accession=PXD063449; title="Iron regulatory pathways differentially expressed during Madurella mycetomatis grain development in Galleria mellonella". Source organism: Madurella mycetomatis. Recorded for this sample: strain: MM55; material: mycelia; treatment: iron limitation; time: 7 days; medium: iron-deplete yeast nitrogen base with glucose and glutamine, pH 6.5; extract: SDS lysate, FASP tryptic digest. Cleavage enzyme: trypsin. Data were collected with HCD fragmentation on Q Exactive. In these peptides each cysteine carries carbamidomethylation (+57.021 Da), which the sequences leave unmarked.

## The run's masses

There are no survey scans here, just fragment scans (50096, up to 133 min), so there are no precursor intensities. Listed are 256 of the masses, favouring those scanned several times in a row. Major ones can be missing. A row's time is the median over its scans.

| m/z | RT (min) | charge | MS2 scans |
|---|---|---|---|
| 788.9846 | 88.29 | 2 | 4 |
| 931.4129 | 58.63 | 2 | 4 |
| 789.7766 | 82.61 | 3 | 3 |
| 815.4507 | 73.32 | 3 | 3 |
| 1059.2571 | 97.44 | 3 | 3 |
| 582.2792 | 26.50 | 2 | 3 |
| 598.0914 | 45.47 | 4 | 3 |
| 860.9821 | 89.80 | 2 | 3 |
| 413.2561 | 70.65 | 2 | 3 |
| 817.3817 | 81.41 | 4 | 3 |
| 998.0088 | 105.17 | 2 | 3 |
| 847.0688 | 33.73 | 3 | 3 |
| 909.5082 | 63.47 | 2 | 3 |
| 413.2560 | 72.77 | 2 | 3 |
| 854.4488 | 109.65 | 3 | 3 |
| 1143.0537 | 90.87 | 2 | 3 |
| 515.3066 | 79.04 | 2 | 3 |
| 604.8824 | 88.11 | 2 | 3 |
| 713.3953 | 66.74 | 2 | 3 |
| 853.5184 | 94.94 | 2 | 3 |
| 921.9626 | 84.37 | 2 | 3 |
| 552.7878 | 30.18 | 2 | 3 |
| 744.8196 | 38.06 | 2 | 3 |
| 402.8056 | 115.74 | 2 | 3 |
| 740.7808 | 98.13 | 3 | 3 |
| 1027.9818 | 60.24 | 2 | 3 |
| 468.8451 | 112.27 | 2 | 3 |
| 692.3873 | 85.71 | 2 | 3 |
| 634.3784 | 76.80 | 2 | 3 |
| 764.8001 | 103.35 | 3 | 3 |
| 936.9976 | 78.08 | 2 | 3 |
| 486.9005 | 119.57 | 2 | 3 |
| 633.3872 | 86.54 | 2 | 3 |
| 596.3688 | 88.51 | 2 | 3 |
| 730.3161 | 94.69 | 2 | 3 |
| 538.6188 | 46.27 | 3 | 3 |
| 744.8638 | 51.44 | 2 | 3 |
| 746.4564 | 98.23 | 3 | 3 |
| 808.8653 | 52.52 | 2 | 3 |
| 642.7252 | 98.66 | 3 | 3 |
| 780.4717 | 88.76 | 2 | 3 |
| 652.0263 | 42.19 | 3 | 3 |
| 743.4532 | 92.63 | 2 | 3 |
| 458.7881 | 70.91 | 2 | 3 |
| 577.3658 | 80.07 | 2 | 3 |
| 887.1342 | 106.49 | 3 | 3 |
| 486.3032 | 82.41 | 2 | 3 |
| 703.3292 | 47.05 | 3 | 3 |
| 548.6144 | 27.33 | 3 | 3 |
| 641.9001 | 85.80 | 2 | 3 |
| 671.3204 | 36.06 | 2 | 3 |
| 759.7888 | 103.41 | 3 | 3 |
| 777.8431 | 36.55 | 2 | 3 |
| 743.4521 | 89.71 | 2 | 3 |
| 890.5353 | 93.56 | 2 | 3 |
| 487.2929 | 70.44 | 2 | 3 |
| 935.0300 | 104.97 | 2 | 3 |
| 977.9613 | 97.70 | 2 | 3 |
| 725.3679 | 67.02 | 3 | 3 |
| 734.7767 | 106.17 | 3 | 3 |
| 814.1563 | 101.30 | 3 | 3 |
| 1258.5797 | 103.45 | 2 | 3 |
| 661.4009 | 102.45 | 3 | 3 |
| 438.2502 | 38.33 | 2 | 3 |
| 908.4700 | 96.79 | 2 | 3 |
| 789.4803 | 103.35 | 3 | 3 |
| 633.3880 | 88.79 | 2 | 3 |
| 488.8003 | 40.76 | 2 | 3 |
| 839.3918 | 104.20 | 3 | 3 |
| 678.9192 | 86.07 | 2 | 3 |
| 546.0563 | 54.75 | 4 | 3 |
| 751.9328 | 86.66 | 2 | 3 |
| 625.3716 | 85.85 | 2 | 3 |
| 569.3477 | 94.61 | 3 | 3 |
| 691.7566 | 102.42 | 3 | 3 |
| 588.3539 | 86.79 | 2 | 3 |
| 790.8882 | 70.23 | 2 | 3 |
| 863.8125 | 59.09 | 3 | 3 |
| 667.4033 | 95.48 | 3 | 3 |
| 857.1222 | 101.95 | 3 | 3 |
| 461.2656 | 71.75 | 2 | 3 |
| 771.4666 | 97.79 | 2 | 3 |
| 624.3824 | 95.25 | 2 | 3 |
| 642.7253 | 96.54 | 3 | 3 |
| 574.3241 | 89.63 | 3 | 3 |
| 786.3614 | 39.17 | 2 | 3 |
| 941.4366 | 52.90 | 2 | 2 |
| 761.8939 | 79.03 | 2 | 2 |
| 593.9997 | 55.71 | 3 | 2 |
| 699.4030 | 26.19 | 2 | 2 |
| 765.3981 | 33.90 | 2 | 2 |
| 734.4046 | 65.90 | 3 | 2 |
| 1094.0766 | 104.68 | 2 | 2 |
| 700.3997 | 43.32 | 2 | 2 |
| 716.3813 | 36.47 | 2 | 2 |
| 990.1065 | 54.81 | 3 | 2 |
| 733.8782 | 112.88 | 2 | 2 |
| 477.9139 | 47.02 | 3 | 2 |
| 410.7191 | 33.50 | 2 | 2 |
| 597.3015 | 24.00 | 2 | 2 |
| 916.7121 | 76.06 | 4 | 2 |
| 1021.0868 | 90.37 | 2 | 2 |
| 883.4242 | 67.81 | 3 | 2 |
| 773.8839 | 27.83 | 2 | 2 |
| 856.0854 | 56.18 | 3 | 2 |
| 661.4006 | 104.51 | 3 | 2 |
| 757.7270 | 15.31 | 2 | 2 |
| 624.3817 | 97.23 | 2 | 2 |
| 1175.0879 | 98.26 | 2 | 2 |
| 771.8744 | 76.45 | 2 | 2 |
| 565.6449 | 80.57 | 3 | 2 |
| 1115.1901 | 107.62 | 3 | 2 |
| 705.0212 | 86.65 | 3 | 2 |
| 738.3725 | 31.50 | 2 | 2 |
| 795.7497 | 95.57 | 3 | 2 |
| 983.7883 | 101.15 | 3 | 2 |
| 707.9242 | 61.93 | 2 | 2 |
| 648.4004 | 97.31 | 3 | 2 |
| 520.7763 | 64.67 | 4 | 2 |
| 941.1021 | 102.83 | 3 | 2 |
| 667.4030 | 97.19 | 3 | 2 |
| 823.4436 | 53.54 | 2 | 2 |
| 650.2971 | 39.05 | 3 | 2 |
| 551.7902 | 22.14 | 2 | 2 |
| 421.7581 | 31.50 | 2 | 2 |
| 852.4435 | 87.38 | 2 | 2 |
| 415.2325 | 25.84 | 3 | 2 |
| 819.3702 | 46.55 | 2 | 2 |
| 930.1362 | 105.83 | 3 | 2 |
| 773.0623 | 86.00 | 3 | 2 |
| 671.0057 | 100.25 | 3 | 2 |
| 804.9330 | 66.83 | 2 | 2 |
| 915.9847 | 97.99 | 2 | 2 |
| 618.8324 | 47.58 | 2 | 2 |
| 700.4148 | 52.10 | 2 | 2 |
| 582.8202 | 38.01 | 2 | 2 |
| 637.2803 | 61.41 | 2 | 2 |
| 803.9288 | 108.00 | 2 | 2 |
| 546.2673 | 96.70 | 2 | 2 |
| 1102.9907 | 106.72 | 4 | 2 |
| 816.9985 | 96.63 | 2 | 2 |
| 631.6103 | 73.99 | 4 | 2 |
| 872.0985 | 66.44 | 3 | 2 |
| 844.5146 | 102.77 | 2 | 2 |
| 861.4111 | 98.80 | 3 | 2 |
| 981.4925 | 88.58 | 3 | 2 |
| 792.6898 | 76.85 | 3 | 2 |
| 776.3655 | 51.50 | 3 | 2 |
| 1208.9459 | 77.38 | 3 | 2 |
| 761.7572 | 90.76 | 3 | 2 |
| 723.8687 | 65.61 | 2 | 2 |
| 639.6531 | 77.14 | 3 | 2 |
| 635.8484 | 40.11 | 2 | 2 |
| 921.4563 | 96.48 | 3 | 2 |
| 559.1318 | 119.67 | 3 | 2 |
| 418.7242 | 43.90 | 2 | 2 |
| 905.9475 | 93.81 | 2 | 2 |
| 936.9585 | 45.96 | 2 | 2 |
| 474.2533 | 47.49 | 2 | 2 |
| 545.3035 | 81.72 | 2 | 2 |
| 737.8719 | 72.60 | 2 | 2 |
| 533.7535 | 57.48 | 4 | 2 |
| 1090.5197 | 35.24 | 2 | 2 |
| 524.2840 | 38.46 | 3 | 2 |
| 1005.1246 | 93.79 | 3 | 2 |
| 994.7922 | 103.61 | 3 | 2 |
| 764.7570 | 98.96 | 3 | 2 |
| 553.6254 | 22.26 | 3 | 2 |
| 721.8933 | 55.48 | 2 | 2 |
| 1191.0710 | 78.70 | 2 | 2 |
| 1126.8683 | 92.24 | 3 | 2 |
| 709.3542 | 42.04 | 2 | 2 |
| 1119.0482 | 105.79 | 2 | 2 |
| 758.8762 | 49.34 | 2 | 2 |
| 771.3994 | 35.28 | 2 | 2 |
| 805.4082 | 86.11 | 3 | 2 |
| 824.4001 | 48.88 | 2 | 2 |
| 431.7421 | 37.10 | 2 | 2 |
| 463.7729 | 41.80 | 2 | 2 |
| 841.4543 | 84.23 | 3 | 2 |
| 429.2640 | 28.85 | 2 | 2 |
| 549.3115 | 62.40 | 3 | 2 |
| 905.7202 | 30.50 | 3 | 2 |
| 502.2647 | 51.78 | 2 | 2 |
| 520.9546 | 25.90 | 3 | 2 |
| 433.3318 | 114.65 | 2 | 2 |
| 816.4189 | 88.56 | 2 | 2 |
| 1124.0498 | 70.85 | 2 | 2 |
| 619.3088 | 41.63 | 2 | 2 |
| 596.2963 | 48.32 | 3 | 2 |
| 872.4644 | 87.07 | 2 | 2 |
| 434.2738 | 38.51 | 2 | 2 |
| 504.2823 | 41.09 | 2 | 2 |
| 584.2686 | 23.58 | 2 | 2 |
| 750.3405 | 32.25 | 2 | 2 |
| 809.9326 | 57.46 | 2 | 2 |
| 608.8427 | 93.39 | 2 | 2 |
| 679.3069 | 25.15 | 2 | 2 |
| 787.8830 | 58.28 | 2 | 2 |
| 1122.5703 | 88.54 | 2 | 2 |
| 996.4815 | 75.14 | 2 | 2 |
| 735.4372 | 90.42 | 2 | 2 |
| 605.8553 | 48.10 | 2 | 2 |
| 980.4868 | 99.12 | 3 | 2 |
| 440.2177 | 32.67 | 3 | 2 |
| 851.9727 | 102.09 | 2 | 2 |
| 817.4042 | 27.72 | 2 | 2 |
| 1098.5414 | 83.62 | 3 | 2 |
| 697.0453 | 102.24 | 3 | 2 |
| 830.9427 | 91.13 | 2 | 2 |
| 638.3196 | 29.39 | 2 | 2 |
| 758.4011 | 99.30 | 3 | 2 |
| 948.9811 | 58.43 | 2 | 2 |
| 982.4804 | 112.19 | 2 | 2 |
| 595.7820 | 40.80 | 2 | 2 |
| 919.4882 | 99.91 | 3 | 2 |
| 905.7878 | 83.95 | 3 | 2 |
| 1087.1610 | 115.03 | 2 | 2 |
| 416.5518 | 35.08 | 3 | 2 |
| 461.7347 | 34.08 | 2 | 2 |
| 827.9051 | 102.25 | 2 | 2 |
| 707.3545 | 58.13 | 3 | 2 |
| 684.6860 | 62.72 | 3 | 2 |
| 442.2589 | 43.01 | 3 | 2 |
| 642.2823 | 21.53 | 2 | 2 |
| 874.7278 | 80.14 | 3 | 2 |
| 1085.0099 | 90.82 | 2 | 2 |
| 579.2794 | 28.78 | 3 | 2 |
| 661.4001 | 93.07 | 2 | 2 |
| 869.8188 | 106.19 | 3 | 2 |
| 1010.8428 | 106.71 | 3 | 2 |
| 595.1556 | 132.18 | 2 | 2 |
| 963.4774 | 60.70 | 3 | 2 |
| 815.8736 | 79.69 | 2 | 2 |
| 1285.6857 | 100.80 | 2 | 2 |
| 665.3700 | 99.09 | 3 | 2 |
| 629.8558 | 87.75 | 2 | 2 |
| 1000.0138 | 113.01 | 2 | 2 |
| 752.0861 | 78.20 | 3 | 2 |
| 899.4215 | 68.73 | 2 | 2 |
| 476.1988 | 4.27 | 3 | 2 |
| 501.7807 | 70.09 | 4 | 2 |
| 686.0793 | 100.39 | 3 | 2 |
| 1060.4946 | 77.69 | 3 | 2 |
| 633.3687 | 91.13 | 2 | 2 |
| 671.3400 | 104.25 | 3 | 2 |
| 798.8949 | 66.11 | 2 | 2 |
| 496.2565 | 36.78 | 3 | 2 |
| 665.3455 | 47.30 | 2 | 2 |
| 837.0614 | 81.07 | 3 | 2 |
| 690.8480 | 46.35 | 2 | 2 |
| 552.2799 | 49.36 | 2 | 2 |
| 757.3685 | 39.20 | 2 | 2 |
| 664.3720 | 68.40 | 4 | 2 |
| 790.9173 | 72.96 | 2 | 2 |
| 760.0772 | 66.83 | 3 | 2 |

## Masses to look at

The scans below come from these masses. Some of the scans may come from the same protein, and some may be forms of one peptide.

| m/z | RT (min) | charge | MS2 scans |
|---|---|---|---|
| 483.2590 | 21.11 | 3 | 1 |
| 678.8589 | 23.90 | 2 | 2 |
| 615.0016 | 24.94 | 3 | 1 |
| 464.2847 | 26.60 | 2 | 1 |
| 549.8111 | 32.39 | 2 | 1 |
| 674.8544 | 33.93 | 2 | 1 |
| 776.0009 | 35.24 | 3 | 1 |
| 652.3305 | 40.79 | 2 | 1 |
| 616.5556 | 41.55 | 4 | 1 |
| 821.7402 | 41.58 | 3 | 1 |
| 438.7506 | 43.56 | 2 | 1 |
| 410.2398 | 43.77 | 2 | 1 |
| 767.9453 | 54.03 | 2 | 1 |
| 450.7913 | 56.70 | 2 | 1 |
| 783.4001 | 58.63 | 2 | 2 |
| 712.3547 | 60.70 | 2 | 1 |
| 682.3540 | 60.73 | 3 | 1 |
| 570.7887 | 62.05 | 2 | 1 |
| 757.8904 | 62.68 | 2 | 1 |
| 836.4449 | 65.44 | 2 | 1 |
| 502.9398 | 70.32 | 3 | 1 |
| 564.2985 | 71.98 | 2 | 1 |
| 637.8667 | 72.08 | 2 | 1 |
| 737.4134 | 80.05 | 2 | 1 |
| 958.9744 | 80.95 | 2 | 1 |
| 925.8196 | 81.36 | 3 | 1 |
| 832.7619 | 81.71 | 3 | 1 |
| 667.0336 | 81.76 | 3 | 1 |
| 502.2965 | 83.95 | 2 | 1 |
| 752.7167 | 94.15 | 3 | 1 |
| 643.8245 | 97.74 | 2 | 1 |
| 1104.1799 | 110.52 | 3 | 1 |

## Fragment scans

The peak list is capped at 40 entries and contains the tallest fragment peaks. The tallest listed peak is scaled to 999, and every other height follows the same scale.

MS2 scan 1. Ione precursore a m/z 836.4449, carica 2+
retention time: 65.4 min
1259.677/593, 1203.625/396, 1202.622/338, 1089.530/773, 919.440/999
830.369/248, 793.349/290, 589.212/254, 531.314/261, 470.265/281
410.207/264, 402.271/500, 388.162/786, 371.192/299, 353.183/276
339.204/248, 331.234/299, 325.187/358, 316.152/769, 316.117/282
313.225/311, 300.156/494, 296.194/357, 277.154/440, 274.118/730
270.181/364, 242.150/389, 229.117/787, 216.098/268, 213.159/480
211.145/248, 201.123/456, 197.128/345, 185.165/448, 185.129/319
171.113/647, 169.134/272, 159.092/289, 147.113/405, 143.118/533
Marked peaks: 143.12 [a2], 147.11 [y1], 171.11 [b2], 242.15 [int. ALG], 270.18 [b3], 300.16 [int. VEA], 313.23 [y3-H2O], 331.23 [y3], 371.19 [int. EALG], 402.27 [y4], 470.27 [b5], 531.31 [y5], 919.44 [y9], 1202.62 [y12], 1203.63 [y12 isotope]
Peptide: GLVEALGISADDEAALK
Match confidence: 99%
Could also be: none in contention
Protein: N-alpha-acetyltransferase 15, NatA auxiliary subunit (MMYC01_200900, A0A175WEY3)

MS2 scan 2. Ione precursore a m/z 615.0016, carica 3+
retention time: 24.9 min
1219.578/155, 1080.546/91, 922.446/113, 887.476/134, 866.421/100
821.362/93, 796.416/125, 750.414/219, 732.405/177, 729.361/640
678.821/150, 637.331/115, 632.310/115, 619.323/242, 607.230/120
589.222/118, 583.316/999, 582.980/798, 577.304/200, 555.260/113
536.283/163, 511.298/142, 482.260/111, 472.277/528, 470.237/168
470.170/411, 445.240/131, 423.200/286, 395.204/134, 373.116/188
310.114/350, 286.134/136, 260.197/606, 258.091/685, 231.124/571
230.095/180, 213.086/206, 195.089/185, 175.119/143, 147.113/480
Marked peaks: 147.11 [y1], 260.20 [y2], 310.11 [int. HGD], 373.12 [int. CPD], 423.20 [int. HGDI], 470.17 [int. PCPD], 472.28 [y4], 632.31 [y5], 729.36 [y6], 866.42 [y7], 1080.55 [y9]
Peptide: VKHGDIITIHPCPDIK
Match confidence: 90%
Could also be: none in contention
Protein: Cell division control protein 48 (MMYC01_207717, A0A175VYV0)

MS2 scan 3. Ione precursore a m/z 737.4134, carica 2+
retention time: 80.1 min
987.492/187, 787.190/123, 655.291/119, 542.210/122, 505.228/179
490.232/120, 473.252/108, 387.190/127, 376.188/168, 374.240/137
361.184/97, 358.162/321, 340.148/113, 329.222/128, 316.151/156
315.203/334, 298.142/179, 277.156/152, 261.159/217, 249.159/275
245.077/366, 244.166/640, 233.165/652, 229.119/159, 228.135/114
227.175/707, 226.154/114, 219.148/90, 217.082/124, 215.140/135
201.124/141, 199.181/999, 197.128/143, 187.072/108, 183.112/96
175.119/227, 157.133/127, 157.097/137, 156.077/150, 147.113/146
Marked peaks: 147.11 [y1], 199.18 [a2], 226.15 [y2-H2O], 227.18 [b2], 244.17 [y2], 298.14 [int. IDS-H2O], 315.20 [y3], 316.15 [int. IDS], 340.15 [int. IDE-H2O], 358.16 [int. IDE], 374.24 [b3], 376.19 [int. FID], 387.19 [int. DSIA], 505.23 [int. FIDE], 987.49 [y9]
Peptide: IIFIDEIDSIAPK
Match confidence: 99%
Could also be: none in contention
Protein: Cell division control protein 48 (MMYC01_207717, A0A175VYV0)

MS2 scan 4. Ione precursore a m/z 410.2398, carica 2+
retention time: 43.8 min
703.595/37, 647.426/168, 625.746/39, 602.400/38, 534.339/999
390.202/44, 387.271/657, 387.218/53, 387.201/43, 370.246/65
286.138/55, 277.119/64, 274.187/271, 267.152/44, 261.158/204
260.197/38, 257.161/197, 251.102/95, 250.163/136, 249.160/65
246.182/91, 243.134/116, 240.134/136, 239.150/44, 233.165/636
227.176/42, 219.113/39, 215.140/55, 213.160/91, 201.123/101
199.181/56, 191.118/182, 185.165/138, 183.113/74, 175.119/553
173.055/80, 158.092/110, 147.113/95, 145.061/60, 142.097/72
Marked peaks: 145.06 [a2], 158.09 [y1-NH3], 173.06 [b2], 175.12 [y1], 185.17 [int. IV-CO], 213.16 [int. IV], 233.17 [int. LF-CO], 257.16 [y2-NH3], 261.16 [int. LF], 274.19 [y2], 286.14 [b3], 370.25 [y3-NH3], 387.27 [y3], 534.34 [y4], 647.43 [y5]
Peptide: GDLFIVR
Match confidence: 99%
Could also be: none in contention
Protein: Cell division control protein 48 (MMYC01_207717, A0A175VYV0)

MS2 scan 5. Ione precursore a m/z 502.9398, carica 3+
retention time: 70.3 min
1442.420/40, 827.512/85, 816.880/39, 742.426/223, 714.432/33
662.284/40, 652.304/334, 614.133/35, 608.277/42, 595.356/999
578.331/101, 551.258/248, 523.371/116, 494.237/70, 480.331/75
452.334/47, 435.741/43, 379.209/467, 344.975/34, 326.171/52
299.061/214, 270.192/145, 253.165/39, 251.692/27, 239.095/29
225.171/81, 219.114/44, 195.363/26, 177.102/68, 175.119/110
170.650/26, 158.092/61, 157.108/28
Marked peaks: 157.11 [y1-H2O], 158.09 [y1-NH3], 175.12 [y1], 253.17 [b2-NH3], 270.19 [b2], 326.17 [int. PLD], 379.21 [y3], 452.33 [a4], 480.33 [b4], 494.24 [y4], 551.26 [y5], 578.33 [b5-NH3], 595.36 [b5], 652.30 [y6], 714.43 [a6], 742.43 [b6]
Peptide: RLPLDFLTGDGFR
Match confidence: 99%
Could also be: none in contention
Protein: N-alpha-acetyltransferase 15, NatA auxiliary subunit (MMYC01_200900, A0A175WEY3)

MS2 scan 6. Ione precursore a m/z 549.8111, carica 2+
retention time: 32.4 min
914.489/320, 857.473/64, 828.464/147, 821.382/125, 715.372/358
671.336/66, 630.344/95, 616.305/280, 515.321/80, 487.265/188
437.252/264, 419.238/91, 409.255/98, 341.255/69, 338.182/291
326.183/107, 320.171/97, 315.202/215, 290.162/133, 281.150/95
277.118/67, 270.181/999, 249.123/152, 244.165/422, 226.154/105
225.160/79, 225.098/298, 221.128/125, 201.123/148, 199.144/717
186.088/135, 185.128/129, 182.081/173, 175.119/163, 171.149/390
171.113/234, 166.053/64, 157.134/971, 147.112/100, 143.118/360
Marked peaks: 147.11 [y1], 157.13 [a2], 185.13 [b2], 186.09 [int. GGA], 226.15 [y2-H2O], 244.17 [y2], 315.20 [y3], 515.32 [y5], 630.34 [y6], 671.34 [b8], 857.47 [y9], 914.49 [y10]
Peptide: AIGGAVDSLAPK
Match confidence: 99%
Could also be: none in contention
Protein: N-alpha-acetyltransferase 15, NatA auxiliary subunit (MMYC01_200900, A0A175WEY3)

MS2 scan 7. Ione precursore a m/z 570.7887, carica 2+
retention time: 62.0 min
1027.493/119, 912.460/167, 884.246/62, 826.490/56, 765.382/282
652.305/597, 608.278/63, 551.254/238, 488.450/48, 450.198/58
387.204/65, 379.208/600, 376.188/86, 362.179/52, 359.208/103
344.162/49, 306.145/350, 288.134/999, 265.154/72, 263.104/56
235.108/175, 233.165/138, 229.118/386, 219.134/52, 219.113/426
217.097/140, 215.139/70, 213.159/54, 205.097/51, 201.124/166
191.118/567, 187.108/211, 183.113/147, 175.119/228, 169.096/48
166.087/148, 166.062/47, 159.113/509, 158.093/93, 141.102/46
Compared with scan 5, this peptide measures about 366.23 Da lighter. Recurring here: that scan's y1, y3, y5 and y6. Moved by the same mass: that scan's b5 to 229.12 (b2 here), b6 to 376.19 (b3 here).
Marked peaks: 158.09 [y1-NH3], 175.12 [y1], 201.12 [a2], 229.12 [b2], 362.18 [y3-NH3], 376.19 [b3], 379.21 [y3], 551.25 [y5], 652.31 [y6], 765.38 [y7], 912.46 [y8], 1027.49 [y9]
Peptide: LDFLTGDGFR
Match confidence: 99%
Could also be: none in contention
Protein: N-alpha-acetyltransferase 15, NatA auxiliary subunit (MMYC01_200900, A0A175WEY3)

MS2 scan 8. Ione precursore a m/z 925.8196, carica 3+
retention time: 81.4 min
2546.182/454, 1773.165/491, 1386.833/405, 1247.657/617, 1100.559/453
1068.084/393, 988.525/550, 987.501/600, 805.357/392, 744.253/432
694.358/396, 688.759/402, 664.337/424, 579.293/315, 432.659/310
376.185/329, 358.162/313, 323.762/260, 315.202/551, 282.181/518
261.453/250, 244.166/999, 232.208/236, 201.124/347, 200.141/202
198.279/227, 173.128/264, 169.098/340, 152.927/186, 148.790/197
Compared with scan 3, the neutral mass is about 1301.62 Da heavier. The peaks in common include scan 3's y2, y3 and y9.
Marked peaks: 200.14 [b2], 244.17 [y2], 282.18 [int. PAI], 315.20 [y3], 358.16 [int. IDE], 376.19 [int. FID], 987.50 [y9], 1247.66 [y11]
Peptide: KAFEEAEKNSPAIIFIDEIDSIAPK
Match confidence: 90%
Could also be: none in contention
Protein: Cell division control protein 48 (MMYC01_207717, A0A175VYV0)

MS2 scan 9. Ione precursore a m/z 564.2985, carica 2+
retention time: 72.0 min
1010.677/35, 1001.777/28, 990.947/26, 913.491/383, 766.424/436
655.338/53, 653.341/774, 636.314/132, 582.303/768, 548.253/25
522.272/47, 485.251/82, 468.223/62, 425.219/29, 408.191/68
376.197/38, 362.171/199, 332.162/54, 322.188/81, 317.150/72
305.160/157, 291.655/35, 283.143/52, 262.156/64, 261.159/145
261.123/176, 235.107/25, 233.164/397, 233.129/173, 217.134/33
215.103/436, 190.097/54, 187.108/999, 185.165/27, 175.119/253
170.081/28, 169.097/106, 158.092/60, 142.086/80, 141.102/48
Marked peaks: 141.10 [int. AP-CO], 158.09 [y1-NH3], 169.10 [int. AP], 175.12 [y1], 187.11 [a2], 215.10 [b2], 233.13 [int. PY-CO], 233.16 [int. FL-CO], 261.12 [int. PY], 261.16 [int. FL], 283.14 [y4-NH3²⁺], 291.66 [y4²⁺], 305.16 [y2-NH3], 322.19 [y2], 332.16 [int. APY], 362.17 [b3], 408.19 [int. PYF], 468.22 [y3-NH3], 485.25 [y3], 582.30 [y4], 636.31 [y5-NH3], 653.34 [y5], 766.42 [y6], 913.49 [y7]
Peptide: DVFLAPYFR
Match confidence: 99%
Could also be: none in contention
Protein: Cell division control protein 48 (MMYC01_207717, A0A175VYV0)

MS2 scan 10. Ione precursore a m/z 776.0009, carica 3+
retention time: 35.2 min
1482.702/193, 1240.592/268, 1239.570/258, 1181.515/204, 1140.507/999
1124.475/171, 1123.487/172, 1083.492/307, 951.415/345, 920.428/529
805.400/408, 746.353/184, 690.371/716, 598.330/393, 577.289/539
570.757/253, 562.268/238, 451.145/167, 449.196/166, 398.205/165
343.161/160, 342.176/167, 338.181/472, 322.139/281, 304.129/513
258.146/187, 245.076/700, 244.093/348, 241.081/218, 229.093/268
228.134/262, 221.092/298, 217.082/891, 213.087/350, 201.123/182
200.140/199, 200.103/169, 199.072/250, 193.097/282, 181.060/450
Marked peaks: 193.10 [int. GY-CO], 200.14 [int. NL-CO], 217.08 [a2], 221.09 [int. GY], 228.13 [int. NL], 229.09 [int. NN], 244.09 [int. EN], 245.08 [b2], 342.18 [int. NNL], 343.16 [int. NEV], 451.15 [int. GYDD], 570.76 [y10²⁺], 577.29 [y5], 690.37 [y6], 805.40 [y7], 920.43 [y8], 1083.49 [y9], 1123.49 [y10-NH3], 1140.51 [y10], 1239.57 [y11]
Peptide: DEEENNLNEVGYDDIGGCRK
Match confidence: 90%
Could also be: none in contention
Protein: Cell division control protein 48 (MMYC01_207717, A0A175VYV0)

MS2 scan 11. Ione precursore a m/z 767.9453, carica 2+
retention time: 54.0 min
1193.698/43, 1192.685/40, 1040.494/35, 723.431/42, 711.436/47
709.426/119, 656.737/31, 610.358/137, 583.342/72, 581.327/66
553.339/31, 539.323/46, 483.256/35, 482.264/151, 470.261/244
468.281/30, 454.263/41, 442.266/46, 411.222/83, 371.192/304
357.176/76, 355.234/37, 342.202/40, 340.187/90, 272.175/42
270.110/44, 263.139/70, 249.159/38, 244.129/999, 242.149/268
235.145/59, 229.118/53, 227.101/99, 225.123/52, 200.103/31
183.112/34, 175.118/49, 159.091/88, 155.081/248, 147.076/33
Marked peaks: 147.08 [y2], 155.08 [int. PG], 225.12 [b2-NH3], 227.10 [int. PE], 229.12 [int. EV], 242.15 [b2], 244.13 [y3], 340.19 [int. PEL], 342.20 [int. EVI], 355.23 [int. LAAV], 357.18 [int. QEV], 371.19 [b3], 411.22 [int. PELA], 442.27 [a4], 468.28 [int. IKPE], 470.26 [b4], 482.26 [int. PELAA], 581.33 [int. PELAAV], 583.34 [b5], 711.44 [b6], 1192.69 [b11], 1193.70 [b11 isotope]
Peptide: LQEVIKPELAAVPGA
Match confidence: 99%
Could also be: none in contention
Protein: N-alpha-acetyltransferase 15, NatA auxiliary subunit (MMYC01_200900, A0A175WEY3)

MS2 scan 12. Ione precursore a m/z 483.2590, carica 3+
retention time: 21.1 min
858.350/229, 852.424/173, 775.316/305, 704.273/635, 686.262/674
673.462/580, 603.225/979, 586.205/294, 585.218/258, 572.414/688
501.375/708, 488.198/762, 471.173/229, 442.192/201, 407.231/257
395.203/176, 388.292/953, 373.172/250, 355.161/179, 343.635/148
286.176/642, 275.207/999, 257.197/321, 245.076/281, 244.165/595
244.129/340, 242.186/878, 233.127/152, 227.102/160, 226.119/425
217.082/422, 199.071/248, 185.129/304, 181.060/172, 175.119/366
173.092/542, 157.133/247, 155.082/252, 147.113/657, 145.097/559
Marked peaks: 145.10 [int. TA-CO], 147.11 [y1], 155.08 [int. TA-H2O], 157.13 [int. AI-CO], 173.09 [int. TA], 185.13 [int. AI], 199.07 [int. DT-H2O], 217.08 [int. DT], 226.12 [b2-H2O], 227.10 [b2-NH3], 242.19 [int. LK], 244.13 [b2], 245.08 [int. DE], 257.20 [y2-H2O], 275.21 [y2], 286.18 [int. TAI], 343.64 [b6-H2O²⁺], 355.16 [b3-H2O], 373.17 [b3], 388.29 [y3], 471.17 [b4-NH3], 488.20 [b4], 501.38 [y4], 572.41 [y5], 585.22 [b5-H2O], 603.23 [b5], 673.46 [y6], 686.26 [b6-H2O], 704.27 [b6], 775.32 [b7], 858.35 [b8-H2O]
Peptide: KDEDDTATAILKK
Match confidence: 99%
Could also be: none in contention
Protein: Cell division control protein 48 (MMYC01_207717, A0A175VYV0)

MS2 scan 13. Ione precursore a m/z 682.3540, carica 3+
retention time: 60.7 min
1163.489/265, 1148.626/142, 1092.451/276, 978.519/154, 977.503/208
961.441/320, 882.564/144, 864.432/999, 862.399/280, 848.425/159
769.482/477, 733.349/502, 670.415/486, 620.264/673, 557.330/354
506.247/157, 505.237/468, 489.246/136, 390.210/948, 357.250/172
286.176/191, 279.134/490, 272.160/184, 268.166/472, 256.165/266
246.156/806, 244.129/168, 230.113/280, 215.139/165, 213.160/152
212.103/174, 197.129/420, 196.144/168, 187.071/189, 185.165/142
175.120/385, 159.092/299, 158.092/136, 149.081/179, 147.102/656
Marked peaks: 158.09 [y1-NH3], 175.12 [y1], 185.17 [int. VL-CO], 187.07 [int. AD], 213.16 [int. VL], 244.13 [b2], 246.16 [y2], 390.21 [y4], 505.24 [y5], 557.33 [b5], 620.26 [y6], 670.42 [b6], 733.35 [y7], 769.48 [b7], 848.43 [b16-NH3²⁺], 862.40 [y8], 882.56 [b8], 1092.45 [y10], 1163.49 [y11]
Peptide: KDTVLIVLADDELDDGSAR
Match confidence: 99%
Could also be: none in contention
Protein: Cell division control protein 48 (MMYC01_207717, A0A175VYV0)

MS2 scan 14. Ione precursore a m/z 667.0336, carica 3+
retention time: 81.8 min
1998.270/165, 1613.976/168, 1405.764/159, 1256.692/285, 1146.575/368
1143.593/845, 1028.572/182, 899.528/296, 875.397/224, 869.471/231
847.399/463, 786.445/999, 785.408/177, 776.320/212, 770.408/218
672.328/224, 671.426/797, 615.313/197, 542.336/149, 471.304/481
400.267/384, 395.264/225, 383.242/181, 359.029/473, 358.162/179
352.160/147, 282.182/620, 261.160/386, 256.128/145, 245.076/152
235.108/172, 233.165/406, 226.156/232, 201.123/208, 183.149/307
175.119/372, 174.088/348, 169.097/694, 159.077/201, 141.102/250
Marked peaks: 141.10 [int. PA-CO], 169.10 [int. PA], 174.09 [a2], 175.12 [y1], 201.12 [int. SI], 226.16 [int. PK], 233.17 [int. IF-CO], 245.08 [int. DE], 256.13 [int. SPA], 261.16 [int. IF], 282.18 [int. PAI], 352.16 [b4-H2O], 358.16 [int. IDE], 383.24 [y3-NH3], 395.26 [int. PAII], 400.27 [y3], 471.30 [y4], 542.34 [int. PAIIF], 671.43 [y6], 786.45 [y7], 899.53 [y8], 1028.57 [y9], 1143.59 [y10], 1256.69 [y11]
Peptide: NSPAIIFIDEIDSIAPKR
Match confidence: 99%
Could also be: none in contention
Protein: Cell division control protein 48 (MMYC01_207717, A0A175VYV0)

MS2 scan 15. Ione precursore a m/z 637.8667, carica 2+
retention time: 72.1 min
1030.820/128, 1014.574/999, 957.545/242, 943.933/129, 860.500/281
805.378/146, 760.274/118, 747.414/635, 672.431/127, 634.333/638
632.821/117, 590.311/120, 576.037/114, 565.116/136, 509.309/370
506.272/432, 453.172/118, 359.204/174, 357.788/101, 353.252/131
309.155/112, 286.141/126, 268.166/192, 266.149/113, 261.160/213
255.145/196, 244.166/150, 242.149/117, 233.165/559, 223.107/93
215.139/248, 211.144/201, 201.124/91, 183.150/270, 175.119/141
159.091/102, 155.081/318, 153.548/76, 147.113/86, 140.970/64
Marked peaks: 155.08 [int. GP], 175.12 [y1], 183.15 [int. PL-CO], 211.14 [int. PL], 233.17 [a2], 242.15 [int. LQ], 255.15 [y2-NH3], 261.16 [b2], 268.17 [int. LGP], 309.16 [y5-NH3²⁺], 359.20 [y3], 506.27 [y4], 634.33 [y5], 747.41 [y6], 860.50 [y7], 957.55 [y8], 1014.57 [y9]
Peptide: FLGPLLQFSPR
Match confidence: 99%
Could also be: none in contention
Protein: N-alpha-acetyltransferase 15, NatA auxiliary subunit (MMYC01_200900, A0A175WEY3)

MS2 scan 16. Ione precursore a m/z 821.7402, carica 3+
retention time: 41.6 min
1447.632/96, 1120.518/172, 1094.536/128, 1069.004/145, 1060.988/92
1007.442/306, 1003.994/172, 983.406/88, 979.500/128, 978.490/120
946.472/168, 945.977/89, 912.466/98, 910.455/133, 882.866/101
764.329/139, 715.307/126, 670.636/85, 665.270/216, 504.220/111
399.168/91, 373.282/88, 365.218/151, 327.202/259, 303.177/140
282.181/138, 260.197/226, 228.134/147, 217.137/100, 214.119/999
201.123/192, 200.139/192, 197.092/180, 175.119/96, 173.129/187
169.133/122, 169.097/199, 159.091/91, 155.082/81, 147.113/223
Marked peaks: 147.11 [y1], 197.09 [b2-NH3], 214.12 [b2], 260.20 [y2], 327.20 [b3], 373.28 [y3], 910.46 [y17²⁺], 945.98 [y18²⁺], 946.47 [y18²⁺ isotope], 1069.00 [y20²⁺]
Peptide: VNLMDASGAERKDEDDTATAILK
Match confidence: 90%
Could also be: none in contention
Protein: Cell division control protein 48 (MMYC01_207717, A0A175VYV0)

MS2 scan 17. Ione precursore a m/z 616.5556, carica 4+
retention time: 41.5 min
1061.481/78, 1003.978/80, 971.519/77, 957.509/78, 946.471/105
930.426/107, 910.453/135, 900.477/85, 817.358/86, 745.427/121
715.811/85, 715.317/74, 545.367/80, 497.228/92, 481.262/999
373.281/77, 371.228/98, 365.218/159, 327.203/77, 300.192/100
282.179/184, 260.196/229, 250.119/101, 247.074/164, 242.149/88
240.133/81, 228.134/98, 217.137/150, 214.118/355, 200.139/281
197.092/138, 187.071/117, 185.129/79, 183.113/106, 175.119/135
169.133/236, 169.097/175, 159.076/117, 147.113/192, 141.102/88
Same neutral mass as scan 16, at another charge and at about the same time. Recurring here: scan 16's b2, b3, y1, y2, y3 and y17²⁺.
Marked peaks: 147.11 [y1], 197.09 [b2-NH3], 214.12 [b2], 260.20 [y2], 300.19 [y6-NH3²⁺], 327.20 [b3], 373.28 [y3], 545.37 [y5], 910.45 [y17²⁺]
Peptide: VNLMDASGAERKDEDDTATAILK
Match confidence: 90%
Could also be: none in contention
Protein: Cell division control protein 48 (MMYC01_207717, A0A175VYV0)

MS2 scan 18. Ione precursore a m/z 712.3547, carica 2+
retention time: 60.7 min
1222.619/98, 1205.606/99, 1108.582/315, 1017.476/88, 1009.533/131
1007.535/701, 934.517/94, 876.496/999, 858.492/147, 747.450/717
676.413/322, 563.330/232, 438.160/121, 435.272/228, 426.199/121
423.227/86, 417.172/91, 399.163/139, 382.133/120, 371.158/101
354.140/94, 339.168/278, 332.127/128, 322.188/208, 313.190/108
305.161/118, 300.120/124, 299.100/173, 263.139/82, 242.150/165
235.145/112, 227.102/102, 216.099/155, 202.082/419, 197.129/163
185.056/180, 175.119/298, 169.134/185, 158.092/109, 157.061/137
Marked peaks: 158.09 [y1-NH3], 175.12 [y1], 185.06 [b2-NH3], 202.08 [b2], 216.10 [int. NT], 242.15 [int. LQ], 299.10 [b3-NH3], 305.16 [y2-NH3], 313.19 [int. ALQ], 322.19 [y2], 332.13 [int. MEA], 399.16 [b4-H2O], 417.17 [b4], 435.27 [y3], 563.33 [y4], 676.41 [y5], 747.45 [y6], 876.50 [y7], 1007.54 [y8], 1108.58 [y9], 1205.61 [y10-NH3], 1222.62 [y10]
Peptide: SNNTMEALQLFR
Match confidence: 99%
Could also be: none in contention
Protein: Cell division control protein 48 (MMYC01_207717, A0A175VYV0)

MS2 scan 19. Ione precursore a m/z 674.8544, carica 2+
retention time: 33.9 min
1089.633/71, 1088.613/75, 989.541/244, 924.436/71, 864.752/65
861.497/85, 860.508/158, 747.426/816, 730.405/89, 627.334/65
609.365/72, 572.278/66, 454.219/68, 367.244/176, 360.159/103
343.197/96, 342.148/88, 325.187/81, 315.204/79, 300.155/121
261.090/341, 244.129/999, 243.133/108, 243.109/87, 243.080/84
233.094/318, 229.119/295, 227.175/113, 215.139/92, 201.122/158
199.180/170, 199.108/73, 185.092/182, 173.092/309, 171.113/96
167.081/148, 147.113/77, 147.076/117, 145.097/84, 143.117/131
Marked peaks: 147.08 [y1], 201.12 [int. VE-CO], 215.14 [int. EL-CO], 229.12 [int. VE], 233.09 [a2], 243.08 [b2-H2O], 243.13 [int. EL], 244.13 [y2], 261.09 [b2], 342.15 [b3-H2O], 360.16 [b3], 367.24 [int. PLR], 730.41 [y6-NH3], 747.43 [y6], 860.51 [y7], 989.54 [y8], 1088.61 [y9]
Peptide: EMVELPLRHPQ
Match confidence: 99%
Could also be: none in contention
Protein: Cell division control protein 48 (MMYC01_207717, A0A175VYV0)

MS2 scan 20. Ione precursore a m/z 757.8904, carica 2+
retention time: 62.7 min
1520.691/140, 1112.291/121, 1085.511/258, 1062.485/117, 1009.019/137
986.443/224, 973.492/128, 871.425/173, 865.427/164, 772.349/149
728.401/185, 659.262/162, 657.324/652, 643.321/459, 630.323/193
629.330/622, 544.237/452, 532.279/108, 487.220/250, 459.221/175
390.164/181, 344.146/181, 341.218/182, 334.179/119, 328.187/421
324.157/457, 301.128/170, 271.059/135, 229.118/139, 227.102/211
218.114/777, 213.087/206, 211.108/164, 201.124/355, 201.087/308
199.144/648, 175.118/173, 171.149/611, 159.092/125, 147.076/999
Marked peaks: 147.08 [y1], 171.15 [a2], 199.14 [b2], 201.09 [y2-NH3], 218.11 [y2], 324.16 [int. PPE], 328.19 [b3], 341.22 [int. GIVA], 344.15 [int. EVD], 390.16 [int. PEY], 487.22 [int. PPEY], 544.24 [int. PPEYG], 657.32 [int. PPEYGI], 865.43 [b8], 973.49 [y9], 1085.51 [b10]
Peptide: VVEVDPPEYGIVAQ
Match confidence: 99%
Could also be: none in contention
Protein: Cell division control protein 48 (MMYC01_207717, A0A175VYV0)

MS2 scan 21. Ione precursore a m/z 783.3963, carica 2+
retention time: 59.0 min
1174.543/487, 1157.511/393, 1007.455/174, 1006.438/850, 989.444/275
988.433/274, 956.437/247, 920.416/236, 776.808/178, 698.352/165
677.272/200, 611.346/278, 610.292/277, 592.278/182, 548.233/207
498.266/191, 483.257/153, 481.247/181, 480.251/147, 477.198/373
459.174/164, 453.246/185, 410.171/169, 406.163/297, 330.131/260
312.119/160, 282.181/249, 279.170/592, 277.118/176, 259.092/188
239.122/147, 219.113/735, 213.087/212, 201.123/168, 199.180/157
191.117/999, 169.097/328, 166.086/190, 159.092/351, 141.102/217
Marked peaks: 141.10 [int. PA-CO], 166.09 [y1], 169.10 [int. PA], 191.12 [a2], 219.11 [b2], 259.09 [int. EE], 277.12 [int. FE], 279.17 [y2], 282.18 [int. PAI], 312.12 [int. EEA-H2O], 330.13 [int. EEA], 406.16 [int. FEE], 459.17 [int. EEAE], 477.20 [b4], 548.23 [b5], 677.27 [b6], 988.43 [b9-H2O], 989.44 [b9-H2O isotope], 1006.44 [b9], 1157.51 [b11-NH3], 1174.54 [b11]
Peptide: AFEEAEKNSPAIIF
Match confidence: 99%
Could also be: none in contention
Protein: Cell division control protein 48 (MMYC01_207717, A0A175VYV0)

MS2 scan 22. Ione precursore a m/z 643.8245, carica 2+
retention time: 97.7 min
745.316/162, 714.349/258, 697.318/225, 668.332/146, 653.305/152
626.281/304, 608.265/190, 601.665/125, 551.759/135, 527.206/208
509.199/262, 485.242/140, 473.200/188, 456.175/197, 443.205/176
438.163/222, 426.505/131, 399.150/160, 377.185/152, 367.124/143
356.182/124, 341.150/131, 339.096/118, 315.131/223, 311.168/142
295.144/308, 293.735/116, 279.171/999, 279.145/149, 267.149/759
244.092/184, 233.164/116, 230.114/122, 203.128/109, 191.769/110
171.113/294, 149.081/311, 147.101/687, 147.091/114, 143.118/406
Marked peaks: 143.12 [a2], 171.11 [b2], 230.11 [int. TGA], 279.17 [y2], 315.13 [int. ANE], 485.24 [b5], 626.28 [b7-NH3], 697.32 [b8-NH3], 714.35 [b8]
Peptide: AVANETGAFFFL
Match confidence: 65%
Could also be: none in contention
Protein: Cell division control protein 48 (MMYC01_207717, A0A175VYV0), if the peptide is right

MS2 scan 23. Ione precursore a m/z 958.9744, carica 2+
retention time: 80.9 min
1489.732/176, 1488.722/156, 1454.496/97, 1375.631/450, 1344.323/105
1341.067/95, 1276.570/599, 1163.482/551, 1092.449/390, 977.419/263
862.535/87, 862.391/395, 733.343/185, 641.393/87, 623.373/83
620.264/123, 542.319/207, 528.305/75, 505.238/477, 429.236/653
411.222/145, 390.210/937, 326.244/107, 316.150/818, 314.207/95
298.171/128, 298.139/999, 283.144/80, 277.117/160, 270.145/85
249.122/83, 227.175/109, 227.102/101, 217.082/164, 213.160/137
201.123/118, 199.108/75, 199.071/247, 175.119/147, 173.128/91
Against scan 13, the neutral mass is about 128.11 Da lighter. Shared peaks include scan 13's y1, y4, y5, y6, y7, y8, y10 and y11. Moved by the same mass: scan 13's b6 to 542.32 (b5 here).
Marked peaks: 173.13 [int. TV-CO], 175.12 [y1], 199.07 [b2-H2O], 201.12 [int. TV], 213.16 [int. VL], 217.08 [b2], 227.18 [int. LI], 298.14 [b3-H2O], 314.21 [int. TVL], 316.15 [b3], 326.24 [int. VLI], 390.21 [y4], 411.22 [b4-H2O], 429.24 [b4], 505.24 [y5], 542.32 [b5], 620.26 [y6], 623.37 [b6-H2O], 641.39 [b6], 733.34 [y7], 862.39 [y8], 977.42 [y9], 1092.45 [y10], 1163.48 [y11], 1276.57 [y12], 1375.63 [y13], 1488.72 [y14], 1489.73 [y14 isotope]
Peptide: DTVLIVLADDELDDGSAR
Match confidence: 99%
Could also be: none in contention
Protein: Cell division control protein 48 (MMYC01_207717, A0A175VYV0)

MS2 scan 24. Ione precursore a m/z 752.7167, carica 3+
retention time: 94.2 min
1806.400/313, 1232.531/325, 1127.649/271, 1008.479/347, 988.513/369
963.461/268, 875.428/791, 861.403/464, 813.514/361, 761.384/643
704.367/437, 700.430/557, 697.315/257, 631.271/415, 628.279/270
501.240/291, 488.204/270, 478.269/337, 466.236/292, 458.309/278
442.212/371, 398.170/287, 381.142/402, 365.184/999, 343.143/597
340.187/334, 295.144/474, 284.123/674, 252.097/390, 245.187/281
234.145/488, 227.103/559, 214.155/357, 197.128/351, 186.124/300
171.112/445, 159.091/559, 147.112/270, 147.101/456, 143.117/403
Marked peaks: 143.12 [a2], 147.11 [y1], 171.11 [b2], 214.16 [a3], 234.15 [y2], 284.12 [int. GPE], 340.19 [int. PEI], 365.18 [y3], 398.17 [int. NGPE], 442.21 [int. FFF], 478.27 [y4], 697.32 [b8-NH3], 704.37 [y6], 761.38 [y7], 861.40 [b9], 875.43 [y8], 988.51 [y9], 1008.48 [b10]
Peptide: AVANETGAFFFLINGPEIMSK
Match confidence: 99%
Could also be: none in contention
Protein: Cell division control protein 48 (MMYC01_207717, A0A175VYV0)

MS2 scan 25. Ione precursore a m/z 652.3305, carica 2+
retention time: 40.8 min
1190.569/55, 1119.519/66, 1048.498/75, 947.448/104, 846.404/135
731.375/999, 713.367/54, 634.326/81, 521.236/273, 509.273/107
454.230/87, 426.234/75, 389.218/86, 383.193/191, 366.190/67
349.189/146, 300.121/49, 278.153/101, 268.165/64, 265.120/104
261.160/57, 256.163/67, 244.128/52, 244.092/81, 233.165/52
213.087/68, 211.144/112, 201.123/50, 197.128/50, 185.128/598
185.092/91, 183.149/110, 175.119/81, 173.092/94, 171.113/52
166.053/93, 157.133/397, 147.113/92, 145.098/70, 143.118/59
Marked peaks: 143.12 [int. LG-CO], 145.10 [int. AT-CO], 147.11 [y1], 157.13 [a2], 171.11 [int. LG], 173.09 [int. AT], 183.15 [int. PL-CO], 185.09 [int. DP-CO], 185.13 [b2], 211.14 [int. PL], 213.09 [int. DP], 244.09 [int. GDA], 244.13 [int. AAT], 256.16 [b3], 268.17 [int. PLG], 278.15 [y2], 349.19 [y3], 366.19 [y7²⁺], 383.19 [int. DPLG], 454.23 [int. PLGDA], 521.24 [y5], 634.33 [y6], 713.37 [y7-H2O], 731.38 [y7], 846.40 [y8], 947.45 [y9], 1048.50 [y10], 1119.52 [y11], 1190.57 [y12]
Peptide: LAATTDPLGDAMK
Match confidence: 99%
Could also be: none in contention
Protein: N-alpha-acetyltransferase 15, NatA auxiliary subunit (MMYC01_200900, A0A175WEY3)

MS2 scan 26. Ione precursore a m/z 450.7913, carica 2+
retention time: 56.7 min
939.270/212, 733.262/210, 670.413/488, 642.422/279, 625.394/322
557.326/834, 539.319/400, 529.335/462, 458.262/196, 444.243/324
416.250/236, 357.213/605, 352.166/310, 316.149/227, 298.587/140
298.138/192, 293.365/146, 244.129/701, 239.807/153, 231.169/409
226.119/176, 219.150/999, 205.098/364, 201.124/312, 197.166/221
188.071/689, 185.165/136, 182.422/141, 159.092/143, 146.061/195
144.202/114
Compared with scan 13, this peptide measures about 1144.47 Da lighter. Shared peaks include scan 13's b2, b5 and b6.
Marked peaks: 226.12 [b2-H2O], 231.17 [y2], 244.13 [b2], 298.14 [int. DTV-H2O], 316.15 [int. DTV], 416.25 [a4], 444.24 [b4], 529.34 [a5], 539.32 [b5-H2O], 557.33 [b5], 670.41 [b6]
Peptide: KDTVLIVL
Match confidence: 95%
Could also be: none in contention
Protein: Cell division control protein 48 (MMYC01_207717, A0A175VYV0)

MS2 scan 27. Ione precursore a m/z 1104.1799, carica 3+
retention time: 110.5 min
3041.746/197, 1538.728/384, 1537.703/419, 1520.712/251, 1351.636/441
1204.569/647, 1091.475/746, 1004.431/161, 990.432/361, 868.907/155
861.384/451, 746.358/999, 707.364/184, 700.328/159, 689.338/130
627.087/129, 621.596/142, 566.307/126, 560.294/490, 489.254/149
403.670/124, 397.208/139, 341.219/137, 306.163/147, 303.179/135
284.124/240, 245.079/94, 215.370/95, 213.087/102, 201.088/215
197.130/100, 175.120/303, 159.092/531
Marked peaks: 159.09 [imm. W], 175.12 [y1], 201.09 [b2], 245.08 [int. ED], 284.12 [b3-H2O], 303.18 [y2], 397.21 [int. PLAD], 489.25 [y3], 560.29 [y4], 689.34 [y5], 707.36 [b8-H2O], 746.36 [y6], 861.38 [y7], 990.43 [y8], 1091.48 [y9], 1204.57 [y10], 1351.64 [y11], 1537.70 [y12]
Peptide: AETVGGPLADLTDMQCIWFLTEDGEAWQR selected as M+1
Match confidence: 90%
Could also be: none in contention
Protein: N-alpha-acetyltransferase 15, NatA auxiliary subunit (MMYC01_200900, A0A175WEY3)

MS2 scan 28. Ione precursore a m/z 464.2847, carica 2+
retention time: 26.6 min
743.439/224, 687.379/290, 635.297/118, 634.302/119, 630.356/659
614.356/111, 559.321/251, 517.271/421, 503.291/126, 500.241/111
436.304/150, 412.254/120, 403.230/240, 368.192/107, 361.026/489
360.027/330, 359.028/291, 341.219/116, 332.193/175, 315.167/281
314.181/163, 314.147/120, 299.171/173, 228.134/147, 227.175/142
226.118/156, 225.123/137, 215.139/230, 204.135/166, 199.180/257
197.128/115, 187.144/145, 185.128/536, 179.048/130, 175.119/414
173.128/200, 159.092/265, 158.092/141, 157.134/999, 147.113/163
Marked peaks: 147.11 [y1], 157.13 [a2], 185.13 [b2], 199.18 [int. LI-CO], 204.14 [y2], 227.18 [int. LI], 228.13 [int. LN], 299.17 [int. LNA], 314.15 [int. NAQ], 314.18 [y3-H2O], 315.17 [y3-NH3], 332.19 [y3], 341.22 [int. ILN], 403.23 [y4], 412.25 [int. ILNA], 500.24 [y5-NH3], 517.27 [y5], 630.36 [y6], 743.44 [y7]
Peptide: ALILNAQGK
Match confidence: 99%
Could also be: none in contention
Protein: N-alpha-acetyltransferase 15, NatA auxiliary subunit (MMYC01_200900, A0A175WEY3)

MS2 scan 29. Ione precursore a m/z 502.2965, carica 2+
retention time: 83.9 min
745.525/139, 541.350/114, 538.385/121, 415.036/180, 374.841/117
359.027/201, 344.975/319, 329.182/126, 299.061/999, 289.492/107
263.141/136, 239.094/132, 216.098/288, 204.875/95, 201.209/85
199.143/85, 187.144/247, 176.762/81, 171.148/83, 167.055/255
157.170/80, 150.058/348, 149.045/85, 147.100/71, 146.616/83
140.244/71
Marked peaks: 150.06 [y1], 171.15 [a2], 199.14 [b2], 263.14 [y2]
Peptide: VVSQLLTLM
Match confidence: 60%
Could also be: none in contention
Protein: Cell division control protein 48 (MMYC01_207717, A0A175VYV0), if the peptide is right

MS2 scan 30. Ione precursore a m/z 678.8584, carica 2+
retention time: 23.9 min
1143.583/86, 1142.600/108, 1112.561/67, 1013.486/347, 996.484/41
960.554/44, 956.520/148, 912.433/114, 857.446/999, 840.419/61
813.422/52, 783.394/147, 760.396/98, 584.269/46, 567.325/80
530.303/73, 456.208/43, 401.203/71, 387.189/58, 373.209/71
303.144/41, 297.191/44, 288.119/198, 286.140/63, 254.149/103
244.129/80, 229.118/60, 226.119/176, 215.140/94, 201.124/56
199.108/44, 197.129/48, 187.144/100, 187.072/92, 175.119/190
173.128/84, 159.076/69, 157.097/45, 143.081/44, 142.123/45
Marked peaks: nothing assigned
Peptide: no peptide assigned

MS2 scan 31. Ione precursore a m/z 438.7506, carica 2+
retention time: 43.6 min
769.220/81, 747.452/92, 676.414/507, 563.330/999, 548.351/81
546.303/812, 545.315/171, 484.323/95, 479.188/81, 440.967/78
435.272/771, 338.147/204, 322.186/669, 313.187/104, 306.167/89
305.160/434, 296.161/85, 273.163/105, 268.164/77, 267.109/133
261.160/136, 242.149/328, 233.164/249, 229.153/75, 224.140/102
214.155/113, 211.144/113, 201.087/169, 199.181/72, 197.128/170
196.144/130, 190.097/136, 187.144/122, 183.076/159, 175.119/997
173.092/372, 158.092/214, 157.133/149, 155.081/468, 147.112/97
Compared with scan 18, this peptide measures about 547.21 Da lighter. Recurring here: scan 18's y1, y2, y3, y4, y5 and y6.
Marked peaks: 158.09 [y1-NH3], 173.09 [a2], 175.12 [y1], 183.08 [b2-H2O], 201.09 [b2], 214.16 [int. LQ-CO], 233.16 [int. LF-CO], 242.15 [int. LQ], 261.16 [int. LF], 296.16 [b3-H2O], 305.16 [y2-NH3], 313.19 [int. ALQ], 322.19 [y2], 435.27 [y3], 546.30 [y4-NH3], 563.33 [y4], 676.41 [y5], 747.45 [y6]
Peptide: EALQLFR
Match confidence: 99%
Could also be: none in contention
Protein: Cell division control protein 48 (MMYC01_207717, A0A175VYV0)

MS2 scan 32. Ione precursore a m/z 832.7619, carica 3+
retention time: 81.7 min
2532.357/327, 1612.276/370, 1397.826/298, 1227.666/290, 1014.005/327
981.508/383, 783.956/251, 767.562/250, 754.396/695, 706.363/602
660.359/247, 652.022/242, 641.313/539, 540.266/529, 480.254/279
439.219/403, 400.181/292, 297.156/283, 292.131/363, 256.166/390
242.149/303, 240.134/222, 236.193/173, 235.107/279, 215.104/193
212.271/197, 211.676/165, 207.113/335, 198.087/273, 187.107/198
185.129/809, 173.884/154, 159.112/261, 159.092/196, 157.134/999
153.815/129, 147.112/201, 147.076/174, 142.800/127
Marked peaks: 147.11 [y1], 157.13 [a2], 185.13 [b2], 207.11 [int. AY-CO], 235.11 [int. AY], 242.15 [int. QL], 256.17 [b3], 292.13 [int. YQ], 400.18 [int. LDGN], 439.22 [y3], 540.27 [y4], 641.31 [y5], 754.40 [y6]
Peptide: AIAYQLDGNLQQAENILTTYEK
Match confidence: 90%
Could also be: none in contention
Protein: N-alpha-acetyltransferase 15, NatA auxiliary subunit (MMYC01_200900, A0A175WEY3)

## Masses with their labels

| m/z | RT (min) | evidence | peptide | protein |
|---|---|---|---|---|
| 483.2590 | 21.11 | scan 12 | KDEDDTATAILKK | Cell division control protein 48 (A0A175VYV0) |
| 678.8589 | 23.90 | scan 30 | unlabelled | - |
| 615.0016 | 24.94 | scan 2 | VKHGDIITIHPCPDIK | Cell division control protein 48 (A0A175VYV0) |
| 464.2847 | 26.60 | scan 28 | ALILNAQGK | N-alpha-acetyltransferase 15, NatA auxiliary subunit (A0A175WEY3) |
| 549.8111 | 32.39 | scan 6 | AIGGAVDSLAPK | N-alpha-acetyltransferase 15, NatA auxiliary subunit (A0A175WEY3) |
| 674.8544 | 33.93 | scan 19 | EMVELPLRHPQ | Cell division control protein 48 (A0A175VYV0) |
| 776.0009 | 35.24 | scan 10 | DEEENNLNEVGYDDIGGCRK | Cell division control protein 48 (A0A175VYV0) |
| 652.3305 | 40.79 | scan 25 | LAATTDPLGDAMK | N-alpha-acetyltransferase 15, NatA auxiliary subunit (A0A175WEY3) |
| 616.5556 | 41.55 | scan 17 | VNLMDASGAERKDEDDTATAILK | Cell division control protein 48 (A0A175VYV0) |
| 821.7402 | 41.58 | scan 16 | VNLMDASGAERKDEDDTATAILK | Cell division control protein 48 (A0A175VYV0) |
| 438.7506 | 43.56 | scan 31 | EALQLFR | Cell division control protein 48 (A0A175VYV0) |
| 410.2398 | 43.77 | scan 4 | GDLFIVR | Cell division control protein 48 (A0A175VYV0) |
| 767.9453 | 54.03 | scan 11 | LQEVIKPELAAVPGA | N-alpha-acetyltransferase 15, NatA auxiliary subunit (A0A175WEY3) |
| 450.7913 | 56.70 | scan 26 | KDTVLIVL | Cell division control protein 48 (A0A175VYV0) |
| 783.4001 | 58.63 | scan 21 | AFEEAEKNSPAIIF | Cell division control protein 48 (A0A175VYV0) |
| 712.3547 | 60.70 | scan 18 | SNNTMEALQLFR | Cell division control protein 48 (A0A175VYV0) |
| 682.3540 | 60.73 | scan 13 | KDTVLIVLADDELDDGSAR | Cell division control protein 48 (A0A175VYV0) |
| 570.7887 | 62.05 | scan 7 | LDFLTGDGFR | N-alpha-acetyltransferase 15, NatA auxiliary subunit (A0A175WEY3) |
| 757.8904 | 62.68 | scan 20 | VVEVDPPEYGIVAQ | Cell division control protein 48 (A0A175VYV0) |
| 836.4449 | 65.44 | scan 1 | GLVEALGISADDEAALK | N-alpha-acetyltransferase 15, NatA auxiliary subunit (A0A175WEY3) |
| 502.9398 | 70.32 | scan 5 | RLPLDFLTGDGFR | N-alpha-acetyltransferase 15, NatA auxiliary subunit (A0A175WEY3) |
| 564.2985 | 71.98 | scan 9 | DVFLAPYFR | Cell division control protein 48 (A0A175VYV0) |
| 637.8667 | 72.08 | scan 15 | FLGPLLQFSPR | N-alpha-acetyltransferase 15, NatA auxiliary subunit (A0A175WEY3) |
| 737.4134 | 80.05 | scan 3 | IIFIDEIDSIAPK | Cell division control protein 48 (A0A175VYV0) |
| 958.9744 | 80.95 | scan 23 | DTVLIVLADDELDDGSAR | Cell division control protein 48 (A0A175VYV0) |
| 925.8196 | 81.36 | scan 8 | KAFEEAEKNSPAIIFIDEIDSIAPK | Cell division control protein 48 (A0A175VYV0) |
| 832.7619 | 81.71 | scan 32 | AIAYQLDGNLQQAENILTTYEK | N-alpha-acetyltransferase 15, NatA auxiliary subunit (A0A175WEY3) |
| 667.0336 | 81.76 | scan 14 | NSPAIIFIDEIDSIAPKR | Cell division control protein 48 (A0A175VYV0) |
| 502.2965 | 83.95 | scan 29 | VVSQLLTLM (uncertain) | Cell division control protein 48 (A0A175VYV0), if the peptide is right |
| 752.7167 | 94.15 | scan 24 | AVANETGAFFFLINGPEIMSK | Cell division control protein 48 (A0A175VYV0) |
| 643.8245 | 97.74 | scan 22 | AVANETGAFFFL (uncertain) | Cell division control protein 48 (A0A175VYV0), if the peptide is right |
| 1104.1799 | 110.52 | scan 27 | AETVGGPLADLTDMQCIWFLTEDGEAWQR selected as M+1 | N-alpha-acetyltransferase 15, NatA auxiliary subunit (A0A175WEY3) |

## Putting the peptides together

- Scans 1, 5, 6, 7, 11, 15, 25, 27, 28 and 32: 10 peptides of N-alpha-acetyltransferase 15, NatA auxiliary subunit (MMYC01_200900, A0A175WEY3). These scans cover residues 50-58, 152-173, 260-276, 294-306, 470-498, 648-671 and 719-745 of its 745 residues.
- Scans 2, 3, 4, 8, 9, 10, 12, 13, 14, 16, 17, 18, 19, 20, 21, 23, 24, 26 and 31: 18 peptides of Cell division control protein 48 (MMYC01_207717, A0A175VYV0). These scans cover residues 16-39, 62-73, 85-103, 114-129, 152-160, 169-175, 185-198, 212-231, 238-248, 277-297 and 308-333 of its 814 residues. Scans 22 and 29 may belong here too.